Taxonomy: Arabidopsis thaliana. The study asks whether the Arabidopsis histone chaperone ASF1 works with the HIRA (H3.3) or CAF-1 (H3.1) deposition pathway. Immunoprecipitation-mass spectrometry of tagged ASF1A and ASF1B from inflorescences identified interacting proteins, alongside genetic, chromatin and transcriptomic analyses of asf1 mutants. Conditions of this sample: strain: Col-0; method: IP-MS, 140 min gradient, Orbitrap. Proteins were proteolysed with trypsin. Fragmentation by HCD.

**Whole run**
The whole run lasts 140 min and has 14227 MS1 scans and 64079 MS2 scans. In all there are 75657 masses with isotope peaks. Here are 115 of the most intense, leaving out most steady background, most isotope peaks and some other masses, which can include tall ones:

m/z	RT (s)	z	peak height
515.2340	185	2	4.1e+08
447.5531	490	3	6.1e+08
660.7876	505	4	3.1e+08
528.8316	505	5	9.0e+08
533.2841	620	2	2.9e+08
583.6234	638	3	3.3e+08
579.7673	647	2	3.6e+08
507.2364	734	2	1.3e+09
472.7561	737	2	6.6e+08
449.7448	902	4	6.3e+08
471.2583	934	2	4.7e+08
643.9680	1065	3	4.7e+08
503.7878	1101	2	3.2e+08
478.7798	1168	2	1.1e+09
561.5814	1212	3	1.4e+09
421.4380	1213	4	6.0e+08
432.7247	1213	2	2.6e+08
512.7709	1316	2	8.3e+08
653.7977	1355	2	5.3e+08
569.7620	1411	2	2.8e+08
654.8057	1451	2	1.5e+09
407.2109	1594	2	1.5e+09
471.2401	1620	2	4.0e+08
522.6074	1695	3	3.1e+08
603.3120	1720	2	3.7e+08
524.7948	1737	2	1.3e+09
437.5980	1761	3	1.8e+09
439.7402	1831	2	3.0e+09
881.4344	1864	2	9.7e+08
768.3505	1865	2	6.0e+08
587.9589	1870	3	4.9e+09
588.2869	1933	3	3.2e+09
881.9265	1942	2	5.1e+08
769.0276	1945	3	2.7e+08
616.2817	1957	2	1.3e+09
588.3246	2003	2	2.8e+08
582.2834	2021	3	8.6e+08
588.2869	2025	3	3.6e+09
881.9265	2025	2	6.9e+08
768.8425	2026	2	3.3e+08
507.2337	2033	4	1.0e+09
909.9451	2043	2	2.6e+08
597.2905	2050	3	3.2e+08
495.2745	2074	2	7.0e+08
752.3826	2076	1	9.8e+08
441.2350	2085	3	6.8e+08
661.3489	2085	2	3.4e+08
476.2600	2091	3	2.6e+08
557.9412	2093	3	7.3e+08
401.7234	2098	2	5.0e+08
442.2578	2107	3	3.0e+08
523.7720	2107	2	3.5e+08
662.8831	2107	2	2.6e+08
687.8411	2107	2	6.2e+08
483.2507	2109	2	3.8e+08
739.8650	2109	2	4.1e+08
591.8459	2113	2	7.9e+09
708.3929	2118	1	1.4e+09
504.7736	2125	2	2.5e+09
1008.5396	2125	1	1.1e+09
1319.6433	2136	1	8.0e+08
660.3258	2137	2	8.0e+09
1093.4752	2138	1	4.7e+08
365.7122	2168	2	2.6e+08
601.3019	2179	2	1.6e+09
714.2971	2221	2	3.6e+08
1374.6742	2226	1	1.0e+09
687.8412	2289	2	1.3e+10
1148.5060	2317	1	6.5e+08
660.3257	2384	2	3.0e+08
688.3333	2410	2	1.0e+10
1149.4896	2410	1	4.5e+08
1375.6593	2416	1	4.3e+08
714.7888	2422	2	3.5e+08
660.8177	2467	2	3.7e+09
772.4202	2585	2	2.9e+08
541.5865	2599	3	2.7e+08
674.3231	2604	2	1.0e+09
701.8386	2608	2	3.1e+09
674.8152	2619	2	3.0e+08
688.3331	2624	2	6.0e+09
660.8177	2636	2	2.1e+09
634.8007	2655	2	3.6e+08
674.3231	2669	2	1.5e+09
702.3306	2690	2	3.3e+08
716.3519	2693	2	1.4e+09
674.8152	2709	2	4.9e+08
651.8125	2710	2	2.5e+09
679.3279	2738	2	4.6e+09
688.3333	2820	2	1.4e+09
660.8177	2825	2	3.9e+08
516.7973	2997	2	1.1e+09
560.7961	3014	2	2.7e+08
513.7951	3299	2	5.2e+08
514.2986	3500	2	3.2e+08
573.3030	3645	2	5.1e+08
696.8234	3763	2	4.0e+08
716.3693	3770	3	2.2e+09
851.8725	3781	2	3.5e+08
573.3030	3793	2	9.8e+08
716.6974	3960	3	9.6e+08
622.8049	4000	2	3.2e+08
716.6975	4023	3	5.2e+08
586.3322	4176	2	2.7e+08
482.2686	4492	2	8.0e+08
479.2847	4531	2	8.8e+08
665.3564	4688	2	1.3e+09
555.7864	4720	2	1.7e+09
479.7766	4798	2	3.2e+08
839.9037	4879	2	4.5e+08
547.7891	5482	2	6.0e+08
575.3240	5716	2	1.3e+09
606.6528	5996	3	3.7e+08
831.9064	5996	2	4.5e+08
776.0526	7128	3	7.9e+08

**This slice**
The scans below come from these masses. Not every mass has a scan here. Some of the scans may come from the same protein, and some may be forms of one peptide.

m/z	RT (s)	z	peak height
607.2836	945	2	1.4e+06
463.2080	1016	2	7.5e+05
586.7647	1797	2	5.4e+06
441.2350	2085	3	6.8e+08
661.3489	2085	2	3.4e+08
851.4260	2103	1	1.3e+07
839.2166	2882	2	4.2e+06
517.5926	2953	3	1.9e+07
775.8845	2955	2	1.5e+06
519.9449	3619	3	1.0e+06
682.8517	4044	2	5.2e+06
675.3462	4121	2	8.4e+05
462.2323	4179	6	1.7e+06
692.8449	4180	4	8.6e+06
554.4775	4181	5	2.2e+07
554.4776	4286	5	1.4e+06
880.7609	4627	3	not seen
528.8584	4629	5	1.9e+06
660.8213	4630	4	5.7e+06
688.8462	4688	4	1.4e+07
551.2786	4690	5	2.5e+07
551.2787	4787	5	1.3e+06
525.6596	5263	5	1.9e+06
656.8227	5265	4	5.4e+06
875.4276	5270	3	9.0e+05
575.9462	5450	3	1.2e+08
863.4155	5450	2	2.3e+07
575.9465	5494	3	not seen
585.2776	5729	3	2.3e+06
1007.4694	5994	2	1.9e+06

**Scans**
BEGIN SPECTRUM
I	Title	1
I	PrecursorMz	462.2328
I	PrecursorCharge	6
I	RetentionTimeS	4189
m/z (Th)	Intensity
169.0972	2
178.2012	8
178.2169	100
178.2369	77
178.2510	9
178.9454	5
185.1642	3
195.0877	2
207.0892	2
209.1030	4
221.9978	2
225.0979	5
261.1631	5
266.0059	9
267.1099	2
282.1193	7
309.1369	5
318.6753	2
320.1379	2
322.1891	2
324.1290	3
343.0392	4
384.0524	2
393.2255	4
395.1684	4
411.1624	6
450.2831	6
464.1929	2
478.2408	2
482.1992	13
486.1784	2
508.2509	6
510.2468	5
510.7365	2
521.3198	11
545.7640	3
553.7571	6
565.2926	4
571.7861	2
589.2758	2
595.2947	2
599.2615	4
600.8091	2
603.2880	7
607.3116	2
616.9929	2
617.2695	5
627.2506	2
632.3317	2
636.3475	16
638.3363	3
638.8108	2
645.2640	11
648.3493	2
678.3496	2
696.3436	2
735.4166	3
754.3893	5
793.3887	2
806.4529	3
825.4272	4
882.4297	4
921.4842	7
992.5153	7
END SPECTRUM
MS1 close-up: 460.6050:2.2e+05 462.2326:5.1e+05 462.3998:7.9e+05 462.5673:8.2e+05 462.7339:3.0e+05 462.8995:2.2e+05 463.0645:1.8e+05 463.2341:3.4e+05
What it could be:
* SGHEAYIVSHNM(ox)LLAHADAVDAFRK 99%
Labelled peaks: y3 = 450.2831; y4 = 521.3198; y4^2 = 261.1631; y5 = 636.3475; y5^2 = 318.6753; y6 = 735.4166; y7 = 806.4529; y8 = 921.4842; y9 = 992.5153; y10^2 = 565.2926; y11^2 = 600.8091; b3 = 282.1193; b4 = 411.1624; b5 = 482.1992; b6 = 645.2640; y12-H2O^2 = 648.3493; b5-H2O = 464.1929; b6-H2O = 627.2506; b11-H2O^2 = 589.2758; a6 = 617.2695; int LAH = 322.1891; int GHE = 324.1290; int LAHA = 393.2255; int GHEA = 395.1684; int SHNM(ox) = 486.1784

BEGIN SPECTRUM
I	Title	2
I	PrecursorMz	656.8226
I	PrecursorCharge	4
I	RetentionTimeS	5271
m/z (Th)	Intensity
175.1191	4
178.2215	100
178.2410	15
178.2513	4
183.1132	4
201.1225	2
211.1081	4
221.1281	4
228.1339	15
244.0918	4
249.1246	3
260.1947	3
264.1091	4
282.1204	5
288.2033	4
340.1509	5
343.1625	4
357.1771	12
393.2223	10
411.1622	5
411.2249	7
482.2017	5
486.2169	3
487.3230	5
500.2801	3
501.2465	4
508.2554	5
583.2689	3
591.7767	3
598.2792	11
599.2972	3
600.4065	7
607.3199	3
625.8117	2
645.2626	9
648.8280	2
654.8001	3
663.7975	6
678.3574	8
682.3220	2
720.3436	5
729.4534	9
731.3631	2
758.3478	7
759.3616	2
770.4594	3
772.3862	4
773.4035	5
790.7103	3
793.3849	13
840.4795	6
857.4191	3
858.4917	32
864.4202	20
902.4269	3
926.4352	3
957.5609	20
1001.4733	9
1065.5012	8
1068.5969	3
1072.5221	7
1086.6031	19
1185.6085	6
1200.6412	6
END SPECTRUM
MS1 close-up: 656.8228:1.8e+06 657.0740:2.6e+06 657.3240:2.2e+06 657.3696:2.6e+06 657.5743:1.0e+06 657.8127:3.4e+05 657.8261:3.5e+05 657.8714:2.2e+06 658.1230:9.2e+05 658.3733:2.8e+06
Compared with scan 1, the neutral mass is about 144.09 Da lighter. Recurring here: that scan's b3, b4, b5 and b6.
What it could be:
* SGHEAYIVSHNMLLAHADAVDAFR 99%
Labelled peaks: y1 = 175.1191; y3 = 393.2223; y4 = 508.2554; y5 = 607.3199; y6 = 678.3574; y7 = 793.3849; y8 = 864.4202; y9 = 1001.4733; y9^2 = 501.2465; y10 = 1072.5221; y11 = 1185.6085; y14^2 = 772.3862; b3 = 282.1204; b4 = 411.1622; b5 = 482.2017; b6 = 645.2626; b7 = 758.3478; b8 = 857.4191; b11^2 = 598.2792; b12^2 = 663.7975; b13^2 = 720.3436; b3-H2O = 264.1091; b9-H2O = 926.4352; b12-H2O^2 = 654.8001
Likely interfering peptide: LNEVEEINLLK (2+, m/z 657.37): b2 = 228.1339; y2 = 260.1947; b3 = 357.1771; y4 = 487.3230; y5 = 600.4065; y6 = 729.4534; y7 = 858.4917; y8 = 957.5609; y9 = 1086.6031; y10 = 1200.6412

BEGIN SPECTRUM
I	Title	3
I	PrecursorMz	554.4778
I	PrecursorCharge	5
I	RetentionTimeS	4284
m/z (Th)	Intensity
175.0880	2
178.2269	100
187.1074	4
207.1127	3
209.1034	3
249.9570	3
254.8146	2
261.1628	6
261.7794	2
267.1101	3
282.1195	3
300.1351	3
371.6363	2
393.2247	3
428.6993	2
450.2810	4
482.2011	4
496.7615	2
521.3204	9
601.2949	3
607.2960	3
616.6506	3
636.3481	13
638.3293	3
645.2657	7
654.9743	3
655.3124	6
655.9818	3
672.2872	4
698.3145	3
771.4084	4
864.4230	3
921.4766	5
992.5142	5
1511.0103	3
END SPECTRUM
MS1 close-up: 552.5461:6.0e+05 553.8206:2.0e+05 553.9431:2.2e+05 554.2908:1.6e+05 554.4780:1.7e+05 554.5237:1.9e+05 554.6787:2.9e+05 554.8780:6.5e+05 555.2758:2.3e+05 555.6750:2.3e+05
Same neutral mass as scan 1, in a different charge state, but 2 min later. The peaks in common include that scan's b5, b6, y3, y4, y4^2, y5, y8 and y9.
What it could be:
* SGHEAYIVSHNM(ox)LLAHADAVDAFRK 90%
Labelled peaks: y3 = 450.2810; y4 = 521.3204; y4^2 = 261.1628; y5 = 636.3481; y8 = 921.4766; y9 = 992.5142; y9^2 = 496.7615; b3 = 282.1195; b5 = 482.2011; b6 = 645.2657; b18^3 = 654.9743; int LAHA = 393.2247; b18^3+i = 655.3124

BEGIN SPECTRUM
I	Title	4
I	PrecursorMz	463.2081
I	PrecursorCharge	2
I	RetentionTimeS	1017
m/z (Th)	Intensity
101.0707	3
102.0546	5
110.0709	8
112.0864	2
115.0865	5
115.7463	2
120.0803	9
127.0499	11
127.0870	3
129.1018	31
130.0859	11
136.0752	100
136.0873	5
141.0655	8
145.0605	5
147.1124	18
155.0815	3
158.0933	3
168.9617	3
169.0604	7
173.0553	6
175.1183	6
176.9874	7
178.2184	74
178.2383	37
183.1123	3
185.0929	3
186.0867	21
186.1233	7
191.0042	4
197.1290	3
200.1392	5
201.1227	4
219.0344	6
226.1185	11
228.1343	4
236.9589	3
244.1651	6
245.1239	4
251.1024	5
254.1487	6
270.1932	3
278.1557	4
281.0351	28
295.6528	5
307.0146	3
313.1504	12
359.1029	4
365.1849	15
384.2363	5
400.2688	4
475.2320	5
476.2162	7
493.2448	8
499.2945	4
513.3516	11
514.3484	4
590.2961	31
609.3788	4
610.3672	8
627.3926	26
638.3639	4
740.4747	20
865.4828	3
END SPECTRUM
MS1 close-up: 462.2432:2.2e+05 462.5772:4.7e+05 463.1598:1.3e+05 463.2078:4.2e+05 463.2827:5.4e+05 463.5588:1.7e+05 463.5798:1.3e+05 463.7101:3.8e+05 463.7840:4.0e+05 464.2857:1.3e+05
What it could be:
* GDYPQSMK 99%
Labelled peaks: y1 = 147.1124; y2 = 278.1557; y3 = 365.1849; y4 = 493.2448; y5 = 590.2961; y5^2 = 295.6528; b2 = 173.0553; y1-H2O = 129.1018; y1-NH3 = 130.0859; y4-H2O = 475.2320; y4-NH3 = 476.2162; a2 = 145.0605; int PQS = 313.1504; immonium Q = 101.0707; immonium Y = 136.0752

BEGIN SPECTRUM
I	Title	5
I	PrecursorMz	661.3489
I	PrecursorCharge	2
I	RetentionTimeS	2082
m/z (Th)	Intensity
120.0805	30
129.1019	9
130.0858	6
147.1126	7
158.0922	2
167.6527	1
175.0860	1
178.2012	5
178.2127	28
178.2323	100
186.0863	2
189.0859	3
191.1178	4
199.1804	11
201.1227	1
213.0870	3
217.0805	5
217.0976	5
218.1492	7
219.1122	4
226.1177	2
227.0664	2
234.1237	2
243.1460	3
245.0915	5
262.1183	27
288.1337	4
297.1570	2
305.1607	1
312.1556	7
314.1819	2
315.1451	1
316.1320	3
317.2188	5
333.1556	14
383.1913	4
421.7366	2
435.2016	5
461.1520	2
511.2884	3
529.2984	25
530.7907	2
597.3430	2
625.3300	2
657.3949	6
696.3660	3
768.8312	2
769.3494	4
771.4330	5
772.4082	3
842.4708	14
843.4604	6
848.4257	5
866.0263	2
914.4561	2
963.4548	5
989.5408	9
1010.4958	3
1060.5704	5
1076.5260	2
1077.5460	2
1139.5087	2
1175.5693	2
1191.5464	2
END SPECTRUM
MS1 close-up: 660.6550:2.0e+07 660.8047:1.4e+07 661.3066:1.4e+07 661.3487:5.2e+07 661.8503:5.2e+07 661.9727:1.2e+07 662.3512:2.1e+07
What it could be:
* FNAFANKPDVAK 99%
Labelled peaks: y1 = 147.1126; y2 = 218.1492; y3 = 317.2188; y5 = 529.2984; y6 = 657.3949; y7 = 771.4330; y8 = 842.4708; y8^2 = 421.7366; y9 = 989.5408; y10 = 1060.5704; y10^2 = 530.7907; b2 = 262.1183; b3 = 333.1556; b11 = 1175.5693; y1-H2O = 129.1019; y1-NH3 = 130.0858; y2-NH3 = 201.1227; y5-H2O = 511.2884; b2-NH3 = 245.0915; b3-H2O = 315.1451; b3-NH3 = 316.1320; a2 = 234.1237; a3 = 305.1607; int NA-CO = 158.0922; int NA = 186.0863; int AF-CO = 191.1178; int PD = 213.0870; int AF = 219.1122; int NK = 243.1460; int PDV = 312.1556; int ANK = 314.1819; int PDVA = 383.1913; immonium F = 120.0805

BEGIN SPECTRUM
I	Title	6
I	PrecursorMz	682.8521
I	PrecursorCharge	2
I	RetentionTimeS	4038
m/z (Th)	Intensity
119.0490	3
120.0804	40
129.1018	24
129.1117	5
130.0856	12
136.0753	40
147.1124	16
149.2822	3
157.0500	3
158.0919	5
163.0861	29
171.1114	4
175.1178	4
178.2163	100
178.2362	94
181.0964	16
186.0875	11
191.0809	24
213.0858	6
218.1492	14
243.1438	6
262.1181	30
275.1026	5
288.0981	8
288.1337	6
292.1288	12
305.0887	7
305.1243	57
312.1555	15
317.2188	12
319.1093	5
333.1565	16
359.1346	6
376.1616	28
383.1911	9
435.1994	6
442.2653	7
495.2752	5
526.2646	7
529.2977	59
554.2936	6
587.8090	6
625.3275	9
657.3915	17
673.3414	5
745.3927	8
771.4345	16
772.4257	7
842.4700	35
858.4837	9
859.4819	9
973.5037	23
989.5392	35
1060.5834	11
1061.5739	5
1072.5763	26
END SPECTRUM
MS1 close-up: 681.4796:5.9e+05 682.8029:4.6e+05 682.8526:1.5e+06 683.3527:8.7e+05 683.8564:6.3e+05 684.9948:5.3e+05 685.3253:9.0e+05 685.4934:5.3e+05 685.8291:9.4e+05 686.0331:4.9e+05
Against scan 5, the neutral mass is about 43.01 Da heavier. Shared peaks include that scan's y2, y3, y5, y6, y7, y8, y9 and y10. Moved by the same mass: that scan's b2 to 305.1243, b3 to 376.1616.
What it could be:
* (carb)-FNAFANKPDVAK 85%
Labelled peaks: y1 = 147.1124; y2 = 218.1492; y3 = 317.2188; y5 = 529.2977; y6 = 657.3915; y7 = 771.4345; y8 = 842.4700; y9 = 989.5392; y9^2 = 495.2752; y10 = 1060.5834; y11^2 = 587.8090; b1 = 191.0809; b2 = 305.1243; b3 = 376.1616; y1-H2O = 129.1018; y1-NH3 = 130.0856; b2-NH3 = 288.0981; b3-NH3 = 359.1346; a1 = 163.0861; int NA-CO = 158.0919; int VA = 171.1114; int NA = 186.0875; int PD = 213.0858; int NK = 243.1438; int PDV = 312.1555; int NAF = 333.1565; int PDVA = 383.1911; immonium F = 120.0804

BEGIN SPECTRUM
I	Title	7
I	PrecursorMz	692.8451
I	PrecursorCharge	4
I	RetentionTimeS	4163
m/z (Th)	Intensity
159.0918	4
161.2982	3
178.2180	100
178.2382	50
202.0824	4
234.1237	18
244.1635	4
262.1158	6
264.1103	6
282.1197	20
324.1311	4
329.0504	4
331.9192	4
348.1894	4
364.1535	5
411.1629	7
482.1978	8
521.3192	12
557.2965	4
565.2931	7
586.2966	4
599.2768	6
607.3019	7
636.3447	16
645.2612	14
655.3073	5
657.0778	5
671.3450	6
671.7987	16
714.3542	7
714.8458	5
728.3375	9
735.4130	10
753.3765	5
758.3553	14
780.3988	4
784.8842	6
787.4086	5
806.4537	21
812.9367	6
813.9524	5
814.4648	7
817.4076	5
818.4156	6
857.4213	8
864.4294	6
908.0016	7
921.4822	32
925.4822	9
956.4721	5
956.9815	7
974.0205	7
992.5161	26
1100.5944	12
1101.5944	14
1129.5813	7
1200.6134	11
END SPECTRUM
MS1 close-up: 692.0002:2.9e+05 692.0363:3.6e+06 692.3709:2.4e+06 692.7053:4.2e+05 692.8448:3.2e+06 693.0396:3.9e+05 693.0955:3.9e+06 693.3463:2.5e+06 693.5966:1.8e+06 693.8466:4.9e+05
Same neutral mass as scan 3, at another charge, but 2 min earlier. The peaks in common include scan 3's b3, b5, b6, y4, y5, y8 and y9.
What it could be:
* SGHEAYIVSHNM(ox)LLAHADAVDAFRK 99%
Labelled peaks: y4 = 521.3192; y5 = 636.3447; y6 = 735.4130; y7 = 806.4537; y8 = 921.4822; y9 = 992.5161; y10 = 1129.5813; y10^2 = 565.2931; y11 = 1200.6134; y14^2 = 787.4086; y17^2 = 956.4721; b3 = 282.1197; b4 = 411.1629; b5 = 482.1978; b6 = 645.2612; b7 = 758.3553; b8 = 857.4213; b12^2 = 671.7987; b13^2 = 728.3375; b14^2 = 784.8842; b3-H2O = 264.1103; int GHE = 324.1311; int AYI = 348.1894; int EAY = 364.1535; y17^2+i = 956.9815

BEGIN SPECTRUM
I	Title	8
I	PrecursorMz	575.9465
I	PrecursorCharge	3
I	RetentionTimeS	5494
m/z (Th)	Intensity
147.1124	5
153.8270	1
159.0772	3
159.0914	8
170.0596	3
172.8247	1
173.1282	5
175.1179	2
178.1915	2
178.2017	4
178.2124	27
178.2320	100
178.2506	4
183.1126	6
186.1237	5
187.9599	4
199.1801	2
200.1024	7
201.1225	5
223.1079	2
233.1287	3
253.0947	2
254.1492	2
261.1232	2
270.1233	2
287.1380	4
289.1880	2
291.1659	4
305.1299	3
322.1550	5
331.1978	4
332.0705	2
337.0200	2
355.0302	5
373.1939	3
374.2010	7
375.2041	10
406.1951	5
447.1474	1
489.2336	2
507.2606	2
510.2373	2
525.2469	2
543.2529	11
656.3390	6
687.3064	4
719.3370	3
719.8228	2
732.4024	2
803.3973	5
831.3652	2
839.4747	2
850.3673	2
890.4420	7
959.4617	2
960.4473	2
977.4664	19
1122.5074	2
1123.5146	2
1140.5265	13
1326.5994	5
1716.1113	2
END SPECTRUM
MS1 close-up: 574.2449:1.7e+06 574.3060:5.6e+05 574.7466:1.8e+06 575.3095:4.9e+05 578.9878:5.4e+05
What it could be:
* LSAQWYSSFLHDGSK 99%
Labelled peaks: y1 = 147.1124; y3 = 291.1659; y4 = 406.1951; y5 = 543.2529; y6 = 656.3390; y7 = 803.3973; y8 = 890.4420; y9 = 977.4664; y9^2 = 489.2336; y10 = 1140.5265; y11 = 1326.5994; b2 = 201.1225; y5-H2O = 525.2469; y9-H2O = 959.4617; y9-NH3 = 960.4473; y10-H2O = 1122.5074; y10-NH3 = 1123.5146; y12-NH3^2 = 719.3370; b2-H2O = 183.1126; b3-H2O = 254.1492; a2 = 173.1282; immonium W = 159.0914

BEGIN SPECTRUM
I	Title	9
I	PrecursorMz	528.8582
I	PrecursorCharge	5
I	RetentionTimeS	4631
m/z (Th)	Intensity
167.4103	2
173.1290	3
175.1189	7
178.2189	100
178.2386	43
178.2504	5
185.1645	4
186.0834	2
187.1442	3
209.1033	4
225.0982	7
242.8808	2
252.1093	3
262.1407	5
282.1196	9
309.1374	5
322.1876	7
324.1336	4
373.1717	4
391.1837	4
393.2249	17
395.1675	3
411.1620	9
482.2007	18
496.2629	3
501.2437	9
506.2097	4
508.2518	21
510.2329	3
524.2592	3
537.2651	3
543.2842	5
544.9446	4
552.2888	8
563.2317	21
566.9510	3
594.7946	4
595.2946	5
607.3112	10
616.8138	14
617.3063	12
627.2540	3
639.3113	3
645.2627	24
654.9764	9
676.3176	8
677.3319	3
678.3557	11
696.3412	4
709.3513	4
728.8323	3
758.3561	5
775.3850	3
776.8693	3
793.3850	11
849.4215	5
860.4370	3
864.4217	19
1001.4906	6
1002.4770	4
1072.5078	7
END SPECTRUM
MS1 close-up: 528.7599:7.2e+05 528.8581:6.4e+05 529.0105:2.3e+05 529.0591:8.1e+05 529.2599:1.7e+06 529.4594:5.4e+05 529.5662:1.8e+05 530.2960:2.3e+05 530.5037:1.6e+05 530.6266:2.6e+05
Relative to scan 2, this peptide measures about 15.99 Da heavier. Recurring here: scan 2's y1, y3, y4, y6, y7, y8, y9^2 and y10.
What it could be:
* SGHEAYIVSHNM(ox)LLAHADAVDAFR 99%
Labelled peaks: y1 = 175.1189; y2 = 322.1876; y3 = 393.2249; y4 = 508.2518; y6 = 678.3557; y7 = 793.3850; y8 = 864.4217; y9^2 = 501.2437; y10 = 1072.5078; y16^3 = 595.2946; b3 = 282.1196; b4 = 411.1620; b5 = 482.2007; b6 = 645.2627; b18^3 = 654.9764; b6-H2O = 627.2540; int GHEA = 395.1675

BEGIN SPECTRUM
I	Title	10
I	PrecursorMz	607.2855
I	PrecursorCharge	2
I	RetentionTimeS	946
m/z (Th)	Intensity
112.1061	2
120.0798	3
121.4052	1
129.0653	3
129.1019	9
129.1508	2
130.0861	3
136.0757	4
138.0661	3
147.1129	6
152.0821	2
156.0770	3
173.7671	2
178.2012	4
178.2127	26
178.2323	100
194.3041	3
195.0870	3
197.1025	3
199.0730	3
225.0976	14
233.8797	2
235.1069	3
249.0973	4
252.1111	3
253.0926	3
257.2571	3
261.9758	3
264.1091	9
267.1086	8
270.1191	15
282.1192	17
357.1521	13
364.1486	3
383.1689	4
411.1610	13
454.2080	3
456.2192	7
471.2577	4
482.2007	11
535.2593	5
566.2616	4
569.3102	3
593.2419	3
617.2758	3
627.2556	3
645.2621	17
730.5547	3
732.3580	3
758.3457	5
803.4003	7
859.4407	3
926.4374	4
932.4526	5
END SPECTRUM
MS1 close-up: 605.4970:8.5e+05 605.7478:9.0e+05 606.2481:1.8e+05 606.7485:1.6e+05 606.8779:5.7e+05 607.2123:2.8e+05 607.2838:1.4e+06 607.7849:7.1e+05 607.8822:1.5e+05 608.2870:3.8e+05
Compared with scan 2, this peptide measures about 1410.70 Da lighter. Recurring here: scan 2's b3, b4, b5, b6 and b7.
What it could be:
* SGHEAYIVSHN 99%
Labelled peaks: y2 = 270.1191; y3 = 357.1521; y4 = 456.2192; y5 = 569.3102; y6 = 732.3580; y7 = 803.4003; y8 = 932.4526; y9^2 = 535.2593; b3 = 282.1192; b4 = 411.1610; b5 = 482.2007; b6 = 645.2621; b7 = 758.3457; y2-H2O = 252.1111; y2-NH3 = 253.0926; b3-H2O = 264.1091; b6-H2O = 627.2556; b9-H2O = 926.4374; a4 = 383.1689; int EAY = 364.1486; immonium Y = 136.0757

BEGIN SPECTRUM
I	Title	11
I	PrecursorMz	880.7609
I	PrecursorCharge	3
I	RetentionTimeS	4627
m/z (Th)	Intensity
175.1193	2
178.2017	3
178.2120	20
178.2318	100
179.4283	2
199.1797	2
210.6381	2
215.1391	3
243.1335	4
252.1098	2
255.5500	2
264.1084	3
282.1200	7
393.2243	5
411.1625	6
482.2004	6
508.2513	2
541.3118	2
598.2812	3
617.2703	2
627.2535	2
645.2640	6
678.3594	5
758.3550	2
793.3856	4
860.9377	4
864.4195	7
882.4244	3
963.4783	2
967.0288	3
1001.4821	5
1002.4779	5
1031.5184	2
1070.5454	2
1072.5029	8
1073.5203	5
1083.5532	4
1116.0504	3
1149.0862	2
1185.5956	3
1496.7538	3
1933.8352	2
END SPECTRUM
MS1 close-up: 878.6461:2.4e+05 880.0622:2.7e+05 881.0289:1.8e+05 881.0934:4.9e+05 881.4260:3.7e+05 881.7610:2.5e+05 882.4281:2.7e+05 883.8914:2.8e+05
Same neutral mass as scan 9, at another charge and at about the same time. Recurring here: that scan's b5, b6, y1, y3, y4, y6, y7 and y8.
What it could be:
* SGHEAYIVSHNM(ox)LLAHADAVDAFR 99%
Labelled peaks: y1 = 175.1193; y3 = 393.2243; y4 = 508.2513; y6 = 678.3594; y7 = 793.3856; y8 = 864.4195; y9 = 1001.4821; y11 = 1185.5956; b3 = 282.1200; b4 = 411.1625; b5 = 482.2004; b6 = 645.2640; b7 = 758.3550; b11^2 = 598.2812; b3-H2O = 264.1084; b6-H2O = 627.2535; a6 = 617.2703; y9+i = 1002.4779

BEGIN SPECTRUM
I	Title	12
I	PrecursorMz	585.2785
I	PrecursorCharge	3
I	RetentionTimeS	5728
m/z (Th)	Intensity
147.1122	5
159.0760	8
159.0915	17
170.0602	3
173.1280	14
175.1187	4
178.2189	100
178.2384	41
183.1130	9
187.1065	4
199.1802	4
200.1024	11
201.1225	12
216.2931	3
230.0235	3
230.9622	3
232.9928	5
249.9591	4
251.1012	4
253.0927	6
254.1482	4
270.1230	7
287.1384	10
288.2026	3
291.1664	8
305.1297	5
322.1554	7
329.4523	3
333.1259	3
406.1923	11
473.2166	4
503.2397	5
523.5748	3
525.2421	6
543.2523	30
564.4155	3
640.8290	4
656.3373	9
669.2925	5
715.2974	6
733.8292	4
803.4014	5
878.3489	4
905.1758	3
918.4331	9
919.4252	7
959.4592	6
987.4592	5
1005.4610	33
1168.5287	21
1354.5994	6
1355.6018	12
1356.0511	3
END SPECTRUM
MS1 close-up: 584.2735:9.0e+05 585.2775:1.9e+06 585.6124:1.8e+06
Against scan 8, the neutral mass is about 28.00 Da heavier. Recurring here: that scan's b2, y1, y3, y4, y5, y6 and y7. Moved by the same mass, divided by the ion's charge: that scan's y8 to 918.4331, y9 to 1005.4610, y9^2 to 503.2397, y10 to 1168.5287, y11 to 1354.5994.
What it could be:
* LSAQWYSS(fo)FLHDGSK 85%
Labelled peaks: y1 = 147.1122; y3 = 291.1664; y4 = 406.1923; y5 = 543.2523; y6 = 656.3373; y7 = 803.4014; y8 = 918.4331; y9 = 1005.4610; y9^2 = 503.2397; y10 = 1168.5287; y11 = 1354.5994; b2 = 201.1225; y5-H2O = 525.2421; y9-H2O = 987.4592; y11-NH3^2 = 669.2925; b2-H2O = 183.1130; b3-H2O = 254.1482; a2 = 173.1280; int SA = 159.0760; int AQ = 200.1024; int YS = 251.1012; int HD = 253.0927; int SAQW = 473.2166; immonium W = 159.0915

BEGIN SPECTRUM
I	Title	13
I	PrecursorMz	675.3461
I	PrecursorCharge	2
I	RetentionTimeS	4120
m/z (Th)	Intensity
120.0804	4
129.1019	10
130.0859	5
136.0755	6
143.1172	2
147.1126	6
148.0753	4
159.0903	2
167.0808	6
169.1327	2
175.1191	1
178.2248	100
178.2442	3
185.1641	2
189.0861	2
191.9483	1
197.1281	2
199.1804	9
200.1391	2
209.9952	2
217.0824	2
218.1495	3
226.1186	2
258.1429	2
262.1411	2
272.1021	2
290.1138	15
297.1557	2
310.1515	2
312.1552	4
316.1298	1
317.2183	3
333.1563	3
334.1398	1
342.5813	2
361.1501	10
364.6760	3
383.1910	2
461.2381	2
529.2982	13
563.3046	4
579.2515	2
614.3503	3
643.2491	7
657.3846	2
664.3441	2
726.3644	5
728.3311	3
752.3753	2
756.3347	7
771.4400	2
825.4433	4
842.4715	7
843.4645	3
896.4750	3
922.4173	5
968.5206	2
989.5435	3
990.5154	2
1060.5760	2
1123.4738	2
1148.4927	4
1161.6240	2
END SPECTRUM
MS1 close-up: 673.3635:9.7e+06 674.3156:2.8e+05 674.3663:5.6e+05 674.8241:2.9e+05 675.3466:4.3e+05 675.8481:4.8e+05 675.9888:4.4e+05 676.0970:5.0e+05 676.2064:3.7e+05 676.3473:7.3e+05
Compared with scan 5, this peptide measures about 27.99 Da heavier. Shared peaks include scan 5's y1, y2, y3, y5, y7, y8, y9 and y10. Shifted by that mass: scan 5's b2 to 290.1138, b3 to 361.1501.
What it could be:
* (fo)-FNAFANKPDVAK 85%
Labelled peaks: y1 = 147.1126; y2 = 218.1495; y3 = 317.2183; y5 = 529.2982; y7 = 771.4400; y8 = 842.4715; y9 = 989.5435; y10 = 1060.5760; b2 = 290.1138; b3 = 361.1501; b5 = 579.2515; y1-H2O = 129.1019; y1-NH3 = 130.0859; y2-H2O = 200.1391; y8-NH3 = 825.4433; b2-H2O = 272.1021; a1 = 148.0753; a3 = 333.1563; int PDV = 312.1552; int PDVA = 383.1910; immonium F = 120.0804

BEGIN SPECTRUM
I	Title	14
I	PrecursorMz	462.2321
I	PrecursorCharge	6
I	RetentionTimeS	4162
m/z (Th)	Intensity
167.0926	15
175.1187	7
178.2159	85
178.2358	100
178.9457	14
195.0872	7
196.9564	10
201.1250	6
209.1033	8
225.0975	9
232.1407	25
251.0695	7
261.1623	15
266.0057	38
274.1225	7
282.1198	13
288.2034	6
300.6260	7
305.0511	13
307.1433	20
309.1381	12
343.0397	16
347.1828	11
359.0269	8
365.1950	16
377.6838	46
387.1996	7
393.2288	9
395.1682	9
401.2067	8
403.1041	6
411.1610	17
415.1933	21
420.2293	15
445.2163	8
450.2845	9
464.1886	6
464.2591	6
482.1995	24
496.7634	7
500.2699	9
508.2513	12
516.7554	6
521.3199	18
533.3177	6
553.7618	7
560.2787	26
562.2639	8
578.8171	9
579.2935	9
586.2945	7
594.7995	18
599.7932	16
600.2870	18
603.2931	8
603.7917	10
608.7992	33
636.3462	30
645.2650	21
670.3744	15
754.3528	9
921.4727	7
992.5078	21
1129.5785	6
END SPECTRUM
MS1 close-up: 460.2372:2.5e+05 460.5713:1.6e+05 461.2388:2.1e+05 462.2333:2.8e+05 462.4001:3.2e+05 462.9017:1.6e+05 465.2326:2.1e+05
Same neutral mass as scan 7, at another charge and at about the same time. Shared peaks include that scan's b4, b5, b6, y4, y5, y8, y9 and y10.
What it could be:
* SGHEAYIVSHNM(ox)LLAHADAVDAFRK 90%
Labelled peaks: y3 = 450.2845; y4 = 521.3199; y4^2 = 261.1623; y5 = 636.3462; y8 = 921.4727; y9 = 992.5078; y9^2 = 496.7634; y10 = 1129.5785; b3 = 282.1198; b4 = 411.1610; b5 = 482.1995; b6 = 645.2650; b5-H2O = 464.1886

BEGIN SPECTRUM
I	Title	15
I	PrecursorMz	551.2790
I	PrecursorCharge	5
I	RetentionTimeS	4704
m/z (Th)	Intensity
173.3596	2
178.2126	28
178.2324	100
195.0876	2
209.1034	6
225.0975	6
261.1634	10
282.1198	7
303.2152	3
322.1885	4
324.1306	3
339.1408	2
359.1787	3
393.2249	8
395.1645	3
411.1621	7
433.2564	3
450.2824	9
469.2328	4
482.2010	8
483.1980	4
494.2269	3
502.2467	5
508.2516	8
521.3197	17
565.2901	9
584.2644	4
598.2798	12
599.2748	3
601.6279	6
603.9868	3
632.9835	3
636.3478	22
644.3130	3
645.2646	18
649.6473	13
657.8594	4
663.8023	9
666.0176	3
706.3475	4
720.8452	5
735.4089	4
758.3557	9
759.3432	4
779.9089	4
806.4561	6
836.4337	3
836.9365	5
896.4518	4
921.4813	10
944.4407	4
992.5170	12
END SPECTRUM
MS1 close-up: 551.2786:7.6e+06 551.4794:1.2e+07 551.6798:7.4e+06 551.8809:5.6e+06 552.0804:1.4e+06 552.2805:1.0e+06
Relative to scan 14, the neutral mass is about 15.99 Da lighter. Shared peaks include scan 14's b5, b6, y3, y4, y4^2, y5, y8 and y9.
What it could be:
* SGHEAYIVSHNMLLAHADAVDAFRK 99%
Labelled peaks: y2 = 303.2152; y3 = 450.2824; y4 = 521.3197; y4^2 = 261.1634; y5 = 636.3478; y6 = 735.4089; y7 = 806.4561; y8 = 921.4813; y9 = 992.5170; y10^2 = 565.2901; y15^2 = 836.4337; b3 = 282.1198; b4 = 411.1621; b5 = 482.2010; b6 = 645.2646; b7 = 758.3557; b9 = 944.4407; b11^2 = 598.2798; b12^2 = 663.8023; b18^3 = 649.6473; b20^3 = 706.3475; y3-NH3 = 433.2564; y16-NH3^2 = 896.4518; int GH = 195.0876; int AH = 209.1034; int SH = 225.0975; int LAH = 322.1885; int GHE = 324.1306; int SHN = 339.1408; int LAHA = 393.2249; y15^2+i = 836.9365

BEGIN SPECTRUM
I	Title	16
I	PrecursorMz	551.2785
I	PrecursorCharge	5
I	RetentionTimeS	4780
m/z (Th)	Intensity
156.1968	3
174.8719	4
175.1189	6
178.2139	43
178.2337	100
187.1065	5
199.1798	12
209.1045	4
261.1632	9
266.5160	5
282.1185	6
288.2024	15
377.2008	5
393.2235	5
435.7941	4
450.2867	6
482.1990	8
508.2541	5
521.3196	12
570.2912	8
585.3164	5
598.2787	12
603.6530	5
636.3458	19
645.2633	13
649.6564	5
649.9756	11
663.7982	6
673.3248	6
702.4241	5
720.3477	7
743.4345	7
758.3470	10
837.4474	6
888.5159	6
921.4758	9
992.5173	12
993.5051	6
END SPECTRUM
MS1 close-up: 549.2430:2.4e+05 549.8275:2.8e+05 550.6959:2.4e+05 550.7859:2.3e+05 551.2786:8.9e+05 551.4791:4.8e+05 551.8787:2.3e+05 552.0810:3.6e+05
The same precursor as scan 15. The peaks in common include scan 15's b11^2, b12^2, y3, y4, y4^2, y5, y8 and y9.
What it could be:
* SGHEAYIVSHNMLLAHADAVDAFRK 99%
Labelled peaks: y3 = 450.2867; y4 = 521.3196; y4^2 = 261.1632; y5 = 636.3458; y8 = 921.4758; y9 = 992.5173; y10^3 = 377.2008; y16^3 = 603.6530; b3 = 282.1185; b5 = 482.1990; b6 = 645.2633; b7 = 758.3470; b11^2 = 598.2787; b12^2 = 663.7982; b13^2 = 720.3477; b19^3 = 673.3248; int LAHA = 393.2235

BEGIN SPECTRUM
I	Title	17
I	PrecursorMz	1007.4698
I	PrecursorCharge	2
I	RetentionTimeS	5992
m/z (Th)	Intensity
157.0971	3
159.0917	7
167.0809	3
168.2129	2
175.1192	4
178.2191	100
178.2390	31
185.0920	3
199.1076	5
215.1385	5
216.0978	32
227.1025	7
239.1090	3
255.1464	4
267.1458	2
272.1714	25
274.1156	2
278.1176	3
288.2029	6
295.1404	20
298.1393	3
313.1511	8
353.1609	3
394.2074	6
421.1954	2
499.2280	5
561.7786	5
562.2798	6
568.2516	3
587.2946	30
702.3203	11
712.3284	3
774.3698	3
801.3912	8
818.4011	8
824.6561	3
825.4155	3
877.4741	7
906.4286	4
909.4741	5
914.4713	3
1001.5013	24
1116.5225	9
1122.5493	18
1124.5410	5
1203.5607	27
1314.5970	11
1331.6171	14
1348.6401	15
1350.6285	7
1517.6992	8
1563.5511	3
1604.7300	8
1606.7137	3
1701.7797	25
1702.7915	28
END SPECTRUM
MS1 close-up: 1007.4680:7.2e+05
What it could be:
* PSQPSWQSDSLVDWEPR 99%
Labelled peaks: y1 = 175.1192; y2 = 272.1714; y4 = 587.2946; y5 = 702.3203; y6 = 801.3912; y7 = 914.4713; y8 = 1001.5013; y9 = 1116.5225; y10 = 1203.5607; y11 = 1331.6171; y12 = 1517.6992; y13 = 1604.7300; y14 = 1701.7797; b2 = 185.0920; b3 = 313.1511; y2-NH3 = 255.1464; y11-NH3 = 1314.5970; y15-H2O^2 = 906.4286; b2-H2O = 167.0809; b3-H2O = 295.1404; a2 = 157.0971; int EP-CO = 199.1076; int SQ = 216.0978; int EP = 227.1025; int SW = 274.1156; int QPSW = 499.2280; immonium W = 159.0917; y14+i = 1702.7915

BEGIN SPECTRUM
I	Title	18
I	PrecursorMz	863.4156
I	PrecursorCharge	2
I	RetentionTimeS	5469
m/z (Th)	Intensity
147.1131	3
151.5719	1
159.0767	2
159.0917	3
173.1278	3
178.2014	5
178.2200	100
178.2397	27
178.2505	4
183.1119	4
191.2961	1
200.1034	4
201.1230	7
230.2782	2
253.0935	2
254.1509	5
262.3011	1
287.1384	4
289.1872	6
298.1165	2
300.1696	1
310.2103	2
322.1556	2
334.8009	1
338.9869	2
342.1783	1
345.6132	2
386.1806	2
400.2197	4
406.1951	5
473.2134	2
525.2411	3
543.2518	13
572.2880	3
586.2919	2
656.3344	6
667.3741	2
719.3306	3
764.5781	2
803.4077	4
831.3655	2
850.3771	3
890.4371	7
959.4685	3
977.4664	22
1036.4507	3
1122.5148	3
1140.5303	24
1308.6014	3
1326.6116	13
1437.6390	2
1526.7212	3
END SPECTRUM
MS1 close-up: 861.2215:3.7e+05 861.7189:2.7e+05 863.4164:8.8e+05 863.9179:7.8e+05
The same neutral mass as scan 8, at another charge and at about the same time. Shared peaks include scan 8's y4, y5, y6, y7, y8, y9, y10 and y11.
What it could be:
* LSAQWYSSFLHDGSK 99%
Labelled peaks: y1 = 147.1131; y4 = 406.1951; y5 = 543.2518; y6 = 656.3344; y7 = 803.4077; y8 = 890.4371; y9 = 977.4664; y10 = 1140.5303; y11 = 1326.6116; b2 = 201.1230; b4 = 400.2197; b5 = 586.2919; y5-H2O = 525.2411; y9-H2O = 959.4685; y10-H2O = 1122.5148; y11-H2O = 1308.6014; y12-NH3 = 1437.6390; y12-NH3^2 = 719.3306; b2-H2O = 183.1119; b3-H2O = 254.1509; a2 = 173.1278; int SA = 159.0767; int AQ = 200.1034; int HD = 253.0935; int AQW = 386.1806; int SAQW = 473.2134; immonium W = 159.0917

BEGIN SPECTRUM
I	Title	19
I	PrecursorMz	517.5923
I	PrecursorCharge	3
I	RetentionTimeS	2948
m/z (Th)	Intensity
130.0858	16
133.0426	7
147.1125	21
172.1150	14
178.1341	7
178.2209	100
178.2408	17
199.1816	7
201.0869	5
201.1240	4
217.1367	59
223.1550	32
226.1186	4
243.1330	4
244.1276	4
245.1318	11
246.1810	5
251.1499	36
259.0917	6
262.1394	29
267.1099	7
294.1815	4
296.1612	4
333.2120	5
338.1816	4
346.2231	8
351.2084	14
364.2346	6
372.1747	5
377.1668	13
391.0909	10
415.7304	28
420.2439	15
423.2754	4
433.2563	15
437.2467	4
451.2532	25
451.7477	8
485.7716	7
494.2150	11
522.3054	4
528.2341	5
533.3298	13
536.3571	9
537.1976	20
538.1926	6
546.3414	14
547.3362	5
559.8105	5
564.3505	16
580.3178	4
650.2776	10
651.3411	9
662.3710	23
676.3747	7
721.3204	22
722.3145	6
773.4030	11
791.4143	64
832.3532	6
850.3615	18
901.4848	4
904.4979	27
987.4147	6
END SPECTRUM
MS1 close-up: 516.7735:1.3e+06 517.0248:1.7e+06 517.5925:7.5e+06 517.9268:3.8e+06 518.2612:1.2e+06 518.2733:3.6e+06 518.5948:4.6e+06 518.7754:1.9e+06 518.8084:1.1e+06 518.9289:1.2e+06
What it could be:
* HLLSLHEAIC(cam)DDK 99%
Labelled peaks: y1 = 147.1125; y2 = 262.1394; y3 = 377.1668; y4 = 537.1976; y5 = 650.2776; y6 = 721.3204; y7 = 850.3615; y8 = 987.4147; y8^2 = 494.2150; b2 = 251.1499; b3 = 364.2346; b5 = 564.3505; b6^2 = 351.2084; b7^2 = 415.7304; b8 = 901.4848; b8^2 = 451.2532; y1-NH3 = 130.0858; y2-H2O = 244.1276; y7-H2O = 832.3532; b3-H2O = 346.2231; b4-H2O = 433.2563; b5-H2O = 546.3414; a2 = 223.1550; a5 = 536.3571; int EA = 201.0869; int LS = 201.1240; int HE = 267.1099; int SLH = 338.1816; int C(cam)DD = 391.0909; immonium C(cam) = 133.0426

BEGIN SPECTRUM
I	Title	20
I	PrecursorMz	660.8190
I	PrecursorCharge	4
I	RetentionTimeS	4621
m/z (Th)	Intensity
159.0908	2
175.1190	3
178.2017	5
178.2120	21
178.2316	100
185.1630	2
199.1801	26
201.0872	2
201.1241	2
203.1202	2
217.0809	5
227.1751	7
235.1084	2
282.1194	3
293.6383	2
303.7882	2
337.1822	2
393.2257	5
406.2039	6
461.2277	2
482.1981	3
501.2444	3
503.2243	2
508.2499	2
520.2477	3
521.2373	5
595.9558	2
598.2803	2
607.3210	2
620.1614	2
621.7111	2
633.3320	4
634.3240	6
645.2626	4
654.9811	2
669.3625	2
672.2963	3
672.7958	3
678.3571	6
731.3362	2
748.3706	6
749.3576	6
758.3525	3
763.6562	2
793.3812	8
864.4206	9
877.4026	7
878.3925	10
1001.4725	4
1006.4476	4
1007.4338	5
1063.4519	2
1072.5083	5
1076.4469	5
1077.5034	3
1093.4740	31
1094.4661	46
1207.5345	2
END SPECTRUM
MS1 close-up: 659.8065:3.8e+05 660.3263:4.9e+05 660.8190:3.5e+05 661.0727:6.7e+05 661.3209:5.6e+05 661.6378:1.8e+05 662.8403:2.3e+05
The same neutral mass as scan 9, in a different charge state and at about the same time. Recurring here: that scan's y1, y3, y4, y6, y7, y8, y9^2 and y10.
What it could be:
* SGHEAYIVSHNM(ox)LLAHADAVDAFR 99%
Labelled peaks: y1 = 175.1190; y3 = 393.2257; y4 = 508.2499; y5 = 607.3210; y6 = 678.3571; y7 = 793.3812; y8 = 864.4206; y9 = 1001.4725; y9^2 = 501.2444; y10 = 1072.5083; b3 = 282.1194; b5 = 482.1981; b6 = 645.2626; b7 = 758.3525; b11^2 = 598.2803; b18^3 = 654.9811

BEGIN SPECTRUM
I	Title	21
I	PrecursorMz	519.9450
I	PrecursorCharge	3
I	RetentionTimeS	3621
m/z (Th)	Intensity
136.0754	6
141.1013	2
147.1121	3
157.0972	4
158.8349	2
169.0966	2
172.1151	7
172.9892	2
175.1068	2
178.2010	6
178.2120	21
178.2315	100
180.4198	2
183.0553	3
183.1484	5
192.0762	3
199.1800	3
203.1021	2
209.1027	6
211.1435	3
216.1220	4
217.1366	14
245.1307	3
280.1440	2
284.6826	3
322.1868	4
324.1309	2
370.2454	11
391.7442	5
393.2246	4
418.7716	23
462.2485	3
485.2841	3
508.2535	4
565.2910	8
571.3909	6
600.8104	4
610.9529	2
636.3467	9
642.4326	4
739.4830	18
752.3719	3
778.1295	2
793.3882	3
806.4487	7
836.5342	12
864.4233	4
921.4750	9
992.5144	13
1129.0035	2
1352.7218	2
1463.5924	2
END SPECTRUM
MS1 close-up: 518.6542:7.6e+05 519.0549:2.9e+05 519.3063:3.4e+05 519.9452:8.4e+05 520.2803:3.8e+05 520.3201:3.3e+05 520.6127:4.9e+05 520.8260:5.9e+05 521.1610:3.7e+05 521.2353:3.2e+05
Against scan 16, the neutral mass is about 1194.54 Da lighter. The peaks in common include scan 16's y5, y8 and y9.
What it could be:
* MLLAHADAVDAFRK 99%
Labelled peaks: y1 = 147.1121; y5 = 636.3467; y7 = 806.4487; y8 = 921.4750; y9 = 992.5144; y10^2 = 565.2910; y11^2 = 600.8104; b2 = 245.1307; b7 = 752.3719; a2 = 217.1366

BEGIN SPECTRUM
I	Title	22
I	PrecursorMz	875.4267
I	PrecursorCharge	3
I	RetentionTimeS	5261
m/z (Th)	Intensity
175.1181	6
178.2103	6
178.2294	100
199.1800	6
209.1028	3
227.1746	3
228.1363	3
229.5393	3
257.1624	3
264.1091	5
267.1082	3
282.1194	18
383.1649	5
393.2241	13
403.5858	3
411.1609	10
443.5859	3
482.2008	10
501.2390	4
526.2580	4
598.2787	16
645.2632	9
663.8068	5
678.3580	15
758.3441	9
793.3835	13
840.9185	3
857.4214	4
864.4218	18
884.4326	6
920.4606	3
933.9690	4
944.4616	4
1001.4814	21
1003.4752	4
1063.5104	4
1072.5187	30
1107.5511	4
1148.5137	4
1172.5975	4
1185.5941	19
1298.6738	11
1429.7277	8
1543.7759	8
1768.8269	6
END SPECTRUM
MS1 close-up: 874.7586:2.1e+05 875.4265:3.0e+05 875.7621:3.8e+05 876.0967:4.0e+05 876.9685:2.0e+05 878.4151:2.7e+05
Same neutral mass as scan 2, at another charge and at about the same time. Shared peaks include that scan's y3, y6, y7, y8, y9, y9^2, y10 and y11.
What it could be:
* SGHEAYIVSHNMLLAHADAVDAFR 99%
Labelled peaks: y1 = 175.1181; y3 = 393.2241; y6 = 678.3580; y7 = 793.3835; y8 = 864.4218; y9 = 1001.4814; y9^2 = 501.2390; y10 = 1072.5187; y11 = 1185.5941; y12 = 1298.6738; y13 = 1429.7277; y14 = 1543.7759; y15^2 = 840.9185; y16^2 = 884.4326; y17^2 = 933.9690; y20^2 = 1107.5511; b3 = 282.1194; b4 = 411.1609; b5 = 482.2008; b6 = 645.2632; b7 = 758.3441; b8 = 857.4214; b11^2 = 598.2787; b12^2 = 663.8068; b3-H2O = 264.1091; a4 = 383.1649; int LL-CO = 199.1800; int AH = 209.1028; int LL = 227.1746; int HE = 267.1082

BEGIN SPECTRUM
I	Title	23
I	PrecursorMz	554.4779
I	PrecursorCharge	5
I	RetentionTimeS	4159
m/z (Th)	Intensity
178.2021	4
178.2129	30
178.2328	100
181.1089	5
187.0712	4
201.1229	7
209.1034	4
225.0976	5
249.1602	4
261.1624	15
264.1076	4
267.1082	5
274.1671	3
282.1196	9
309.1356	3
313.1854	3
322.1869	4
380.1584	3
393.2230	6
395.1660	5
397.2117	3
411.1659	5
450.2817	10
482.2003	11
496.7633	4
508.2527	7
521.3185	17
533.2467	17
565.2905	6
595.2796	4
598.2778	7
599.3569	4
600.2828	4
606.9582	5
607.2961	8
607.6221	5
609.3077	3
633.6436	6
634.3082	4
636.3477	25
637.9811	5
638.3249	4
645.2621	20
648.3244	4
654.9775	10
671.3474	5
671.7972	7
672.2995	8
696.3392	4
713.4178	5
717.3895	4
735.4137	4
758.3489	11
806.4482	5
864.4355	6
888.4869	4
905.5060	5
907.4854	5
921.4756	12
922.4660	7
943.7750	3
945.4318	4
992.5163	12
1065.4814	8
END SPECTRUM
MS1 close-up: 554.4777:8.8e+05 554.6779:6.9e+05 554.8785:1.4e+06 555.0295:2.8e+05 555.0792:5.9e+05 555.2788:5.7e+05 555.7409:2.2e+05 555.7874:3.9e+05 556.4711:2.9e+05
Same neutral mass as scan 1, in a different charge state. Shared peaks include scan 1's y4, y4^2, y5, y6, y7, y8, y9 and y10^2.
What it could be:
* SGHEAYIVSHNM(ox)LLAHADAVDAFRK 99%
Labelled peaks: y3 = 450.2817; y4 = 521.3185; y4^2 = 261.1624; y5 = 636.3477; y6 = 735.4137; y7 = 806.4482; y8 = 921.4756; y9 = 992.5163; y9^2 = 496.7633; y10^2 = 565.2905; y17^3 = 637.9811; b3 = 282.1196; b4 = 411.1659; b5 = 482.2003; b6 = 645.2621; b7 = 758.3489; b11^2 = 598.2778; b12^2 = 671.7972; b18^3 = 654.9775; b3-H2O = 264.1076; int LAH = 322.1869; int LAHA = 393.2230; int GHEA = 395.1660; b12^2+i = 672.2995

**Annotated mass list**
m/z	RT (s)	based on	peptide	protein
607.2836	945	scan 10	SGHEAYIVSHN	BGLU20
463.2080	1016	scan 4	GDYPQSMK	BGLU20 (or a close relative)
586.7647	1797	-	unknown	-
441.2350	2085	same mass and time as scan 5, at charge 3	FNAFANKPDVAK	BGLU20
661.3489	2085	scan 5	FNAFANKPDVAK	BGLU20
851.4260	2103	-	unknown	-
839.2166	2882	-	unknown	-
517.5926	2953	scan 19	HLLSLHEAIC(cam)DDK	BGLU20
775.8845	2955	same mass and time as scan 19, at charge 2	HLLSLHEAIC(cam)DDK	BGLU20
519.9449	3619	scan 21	MLLAHADAVDAFRK	BGLU20
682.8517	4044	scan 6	(carb)-FNAFANKPDVAK	BGLU20
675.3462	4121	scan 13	(fo)-FNAFANKPDVAK	BGLU20
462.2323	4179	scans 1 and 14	SGHEAYIVSHNM(ox)LLAHADAVDAFRK	BGLU20
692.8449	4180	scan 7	SGHEAYIVSHNM(ox)LLAHADAVDAFRK	BGLU20
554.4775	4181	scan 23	SGHEAYIVSHNM(ox)LLAHADAVDAFRK	BGLU20
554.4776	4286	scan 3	SGHEAYIVSHNM(ox)LLAHADAVDAFRK	BGLU20
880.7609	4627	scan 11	SGHEAYIVSHNM(ox)LLAHADAVDAFR	BGLU20
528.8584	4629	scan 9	SGHEAYIVSHNM(ox)LLAHADAVDAFR	BGLU20
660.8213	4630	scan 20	SGHEAYIVSHNM(ox)LLAHADAVDAFR	BGLU20
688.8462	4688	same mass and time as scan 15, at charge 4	SGHEAYIVSHNMLLAHADAVDAFRK	BGLU20
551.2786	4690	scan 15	SGHEAYIVSHNMLLAHADAVDAFRK	BGLU20
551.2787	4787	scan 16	SGHEAYIVSHNMLLAHADAVDAFRK	BGLU20
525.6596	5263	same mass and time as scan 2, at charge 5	SGHEAYIVSHNMLLAHADAVDAFR	BGLU20
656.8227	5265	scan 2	SGHEAYIVSHNMLLAHADAVDAFR	BGLU20
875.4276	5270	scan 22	SGHEAYIVSHNMLLAHADAVDAFR	BGLU20
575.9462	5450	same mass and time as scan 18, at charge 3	LSAQWYSSFLHDGSK	BGLU20
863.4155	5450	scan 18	LSAQWYSSFLHDGSK	BGLU20
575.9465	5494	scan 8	LSAQWYSSFLHDGSK	BGLU20
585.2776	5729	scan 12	LSAQWYSS(fo)FLHDGSK	BGLU20
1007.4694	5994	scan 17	PSQPSWQSDSLVDWEPR	BGLU20

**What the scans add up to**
- Scans 1, 2, 3, 4, 5, 6, 7, 8, 9, 10, 11, 12, 13, 14, 15, 16, 17, 18, 19, 20, 21, 22 and 23: 9 peptides of Beta-glucosidase 20 (BGLU20, Q84WV2). These scans cover residues 240-264, 314-321, 364-380, 385-396, 454-466 and 508-522 of its 535 residues. 1 of the peptides could also come from a close relative.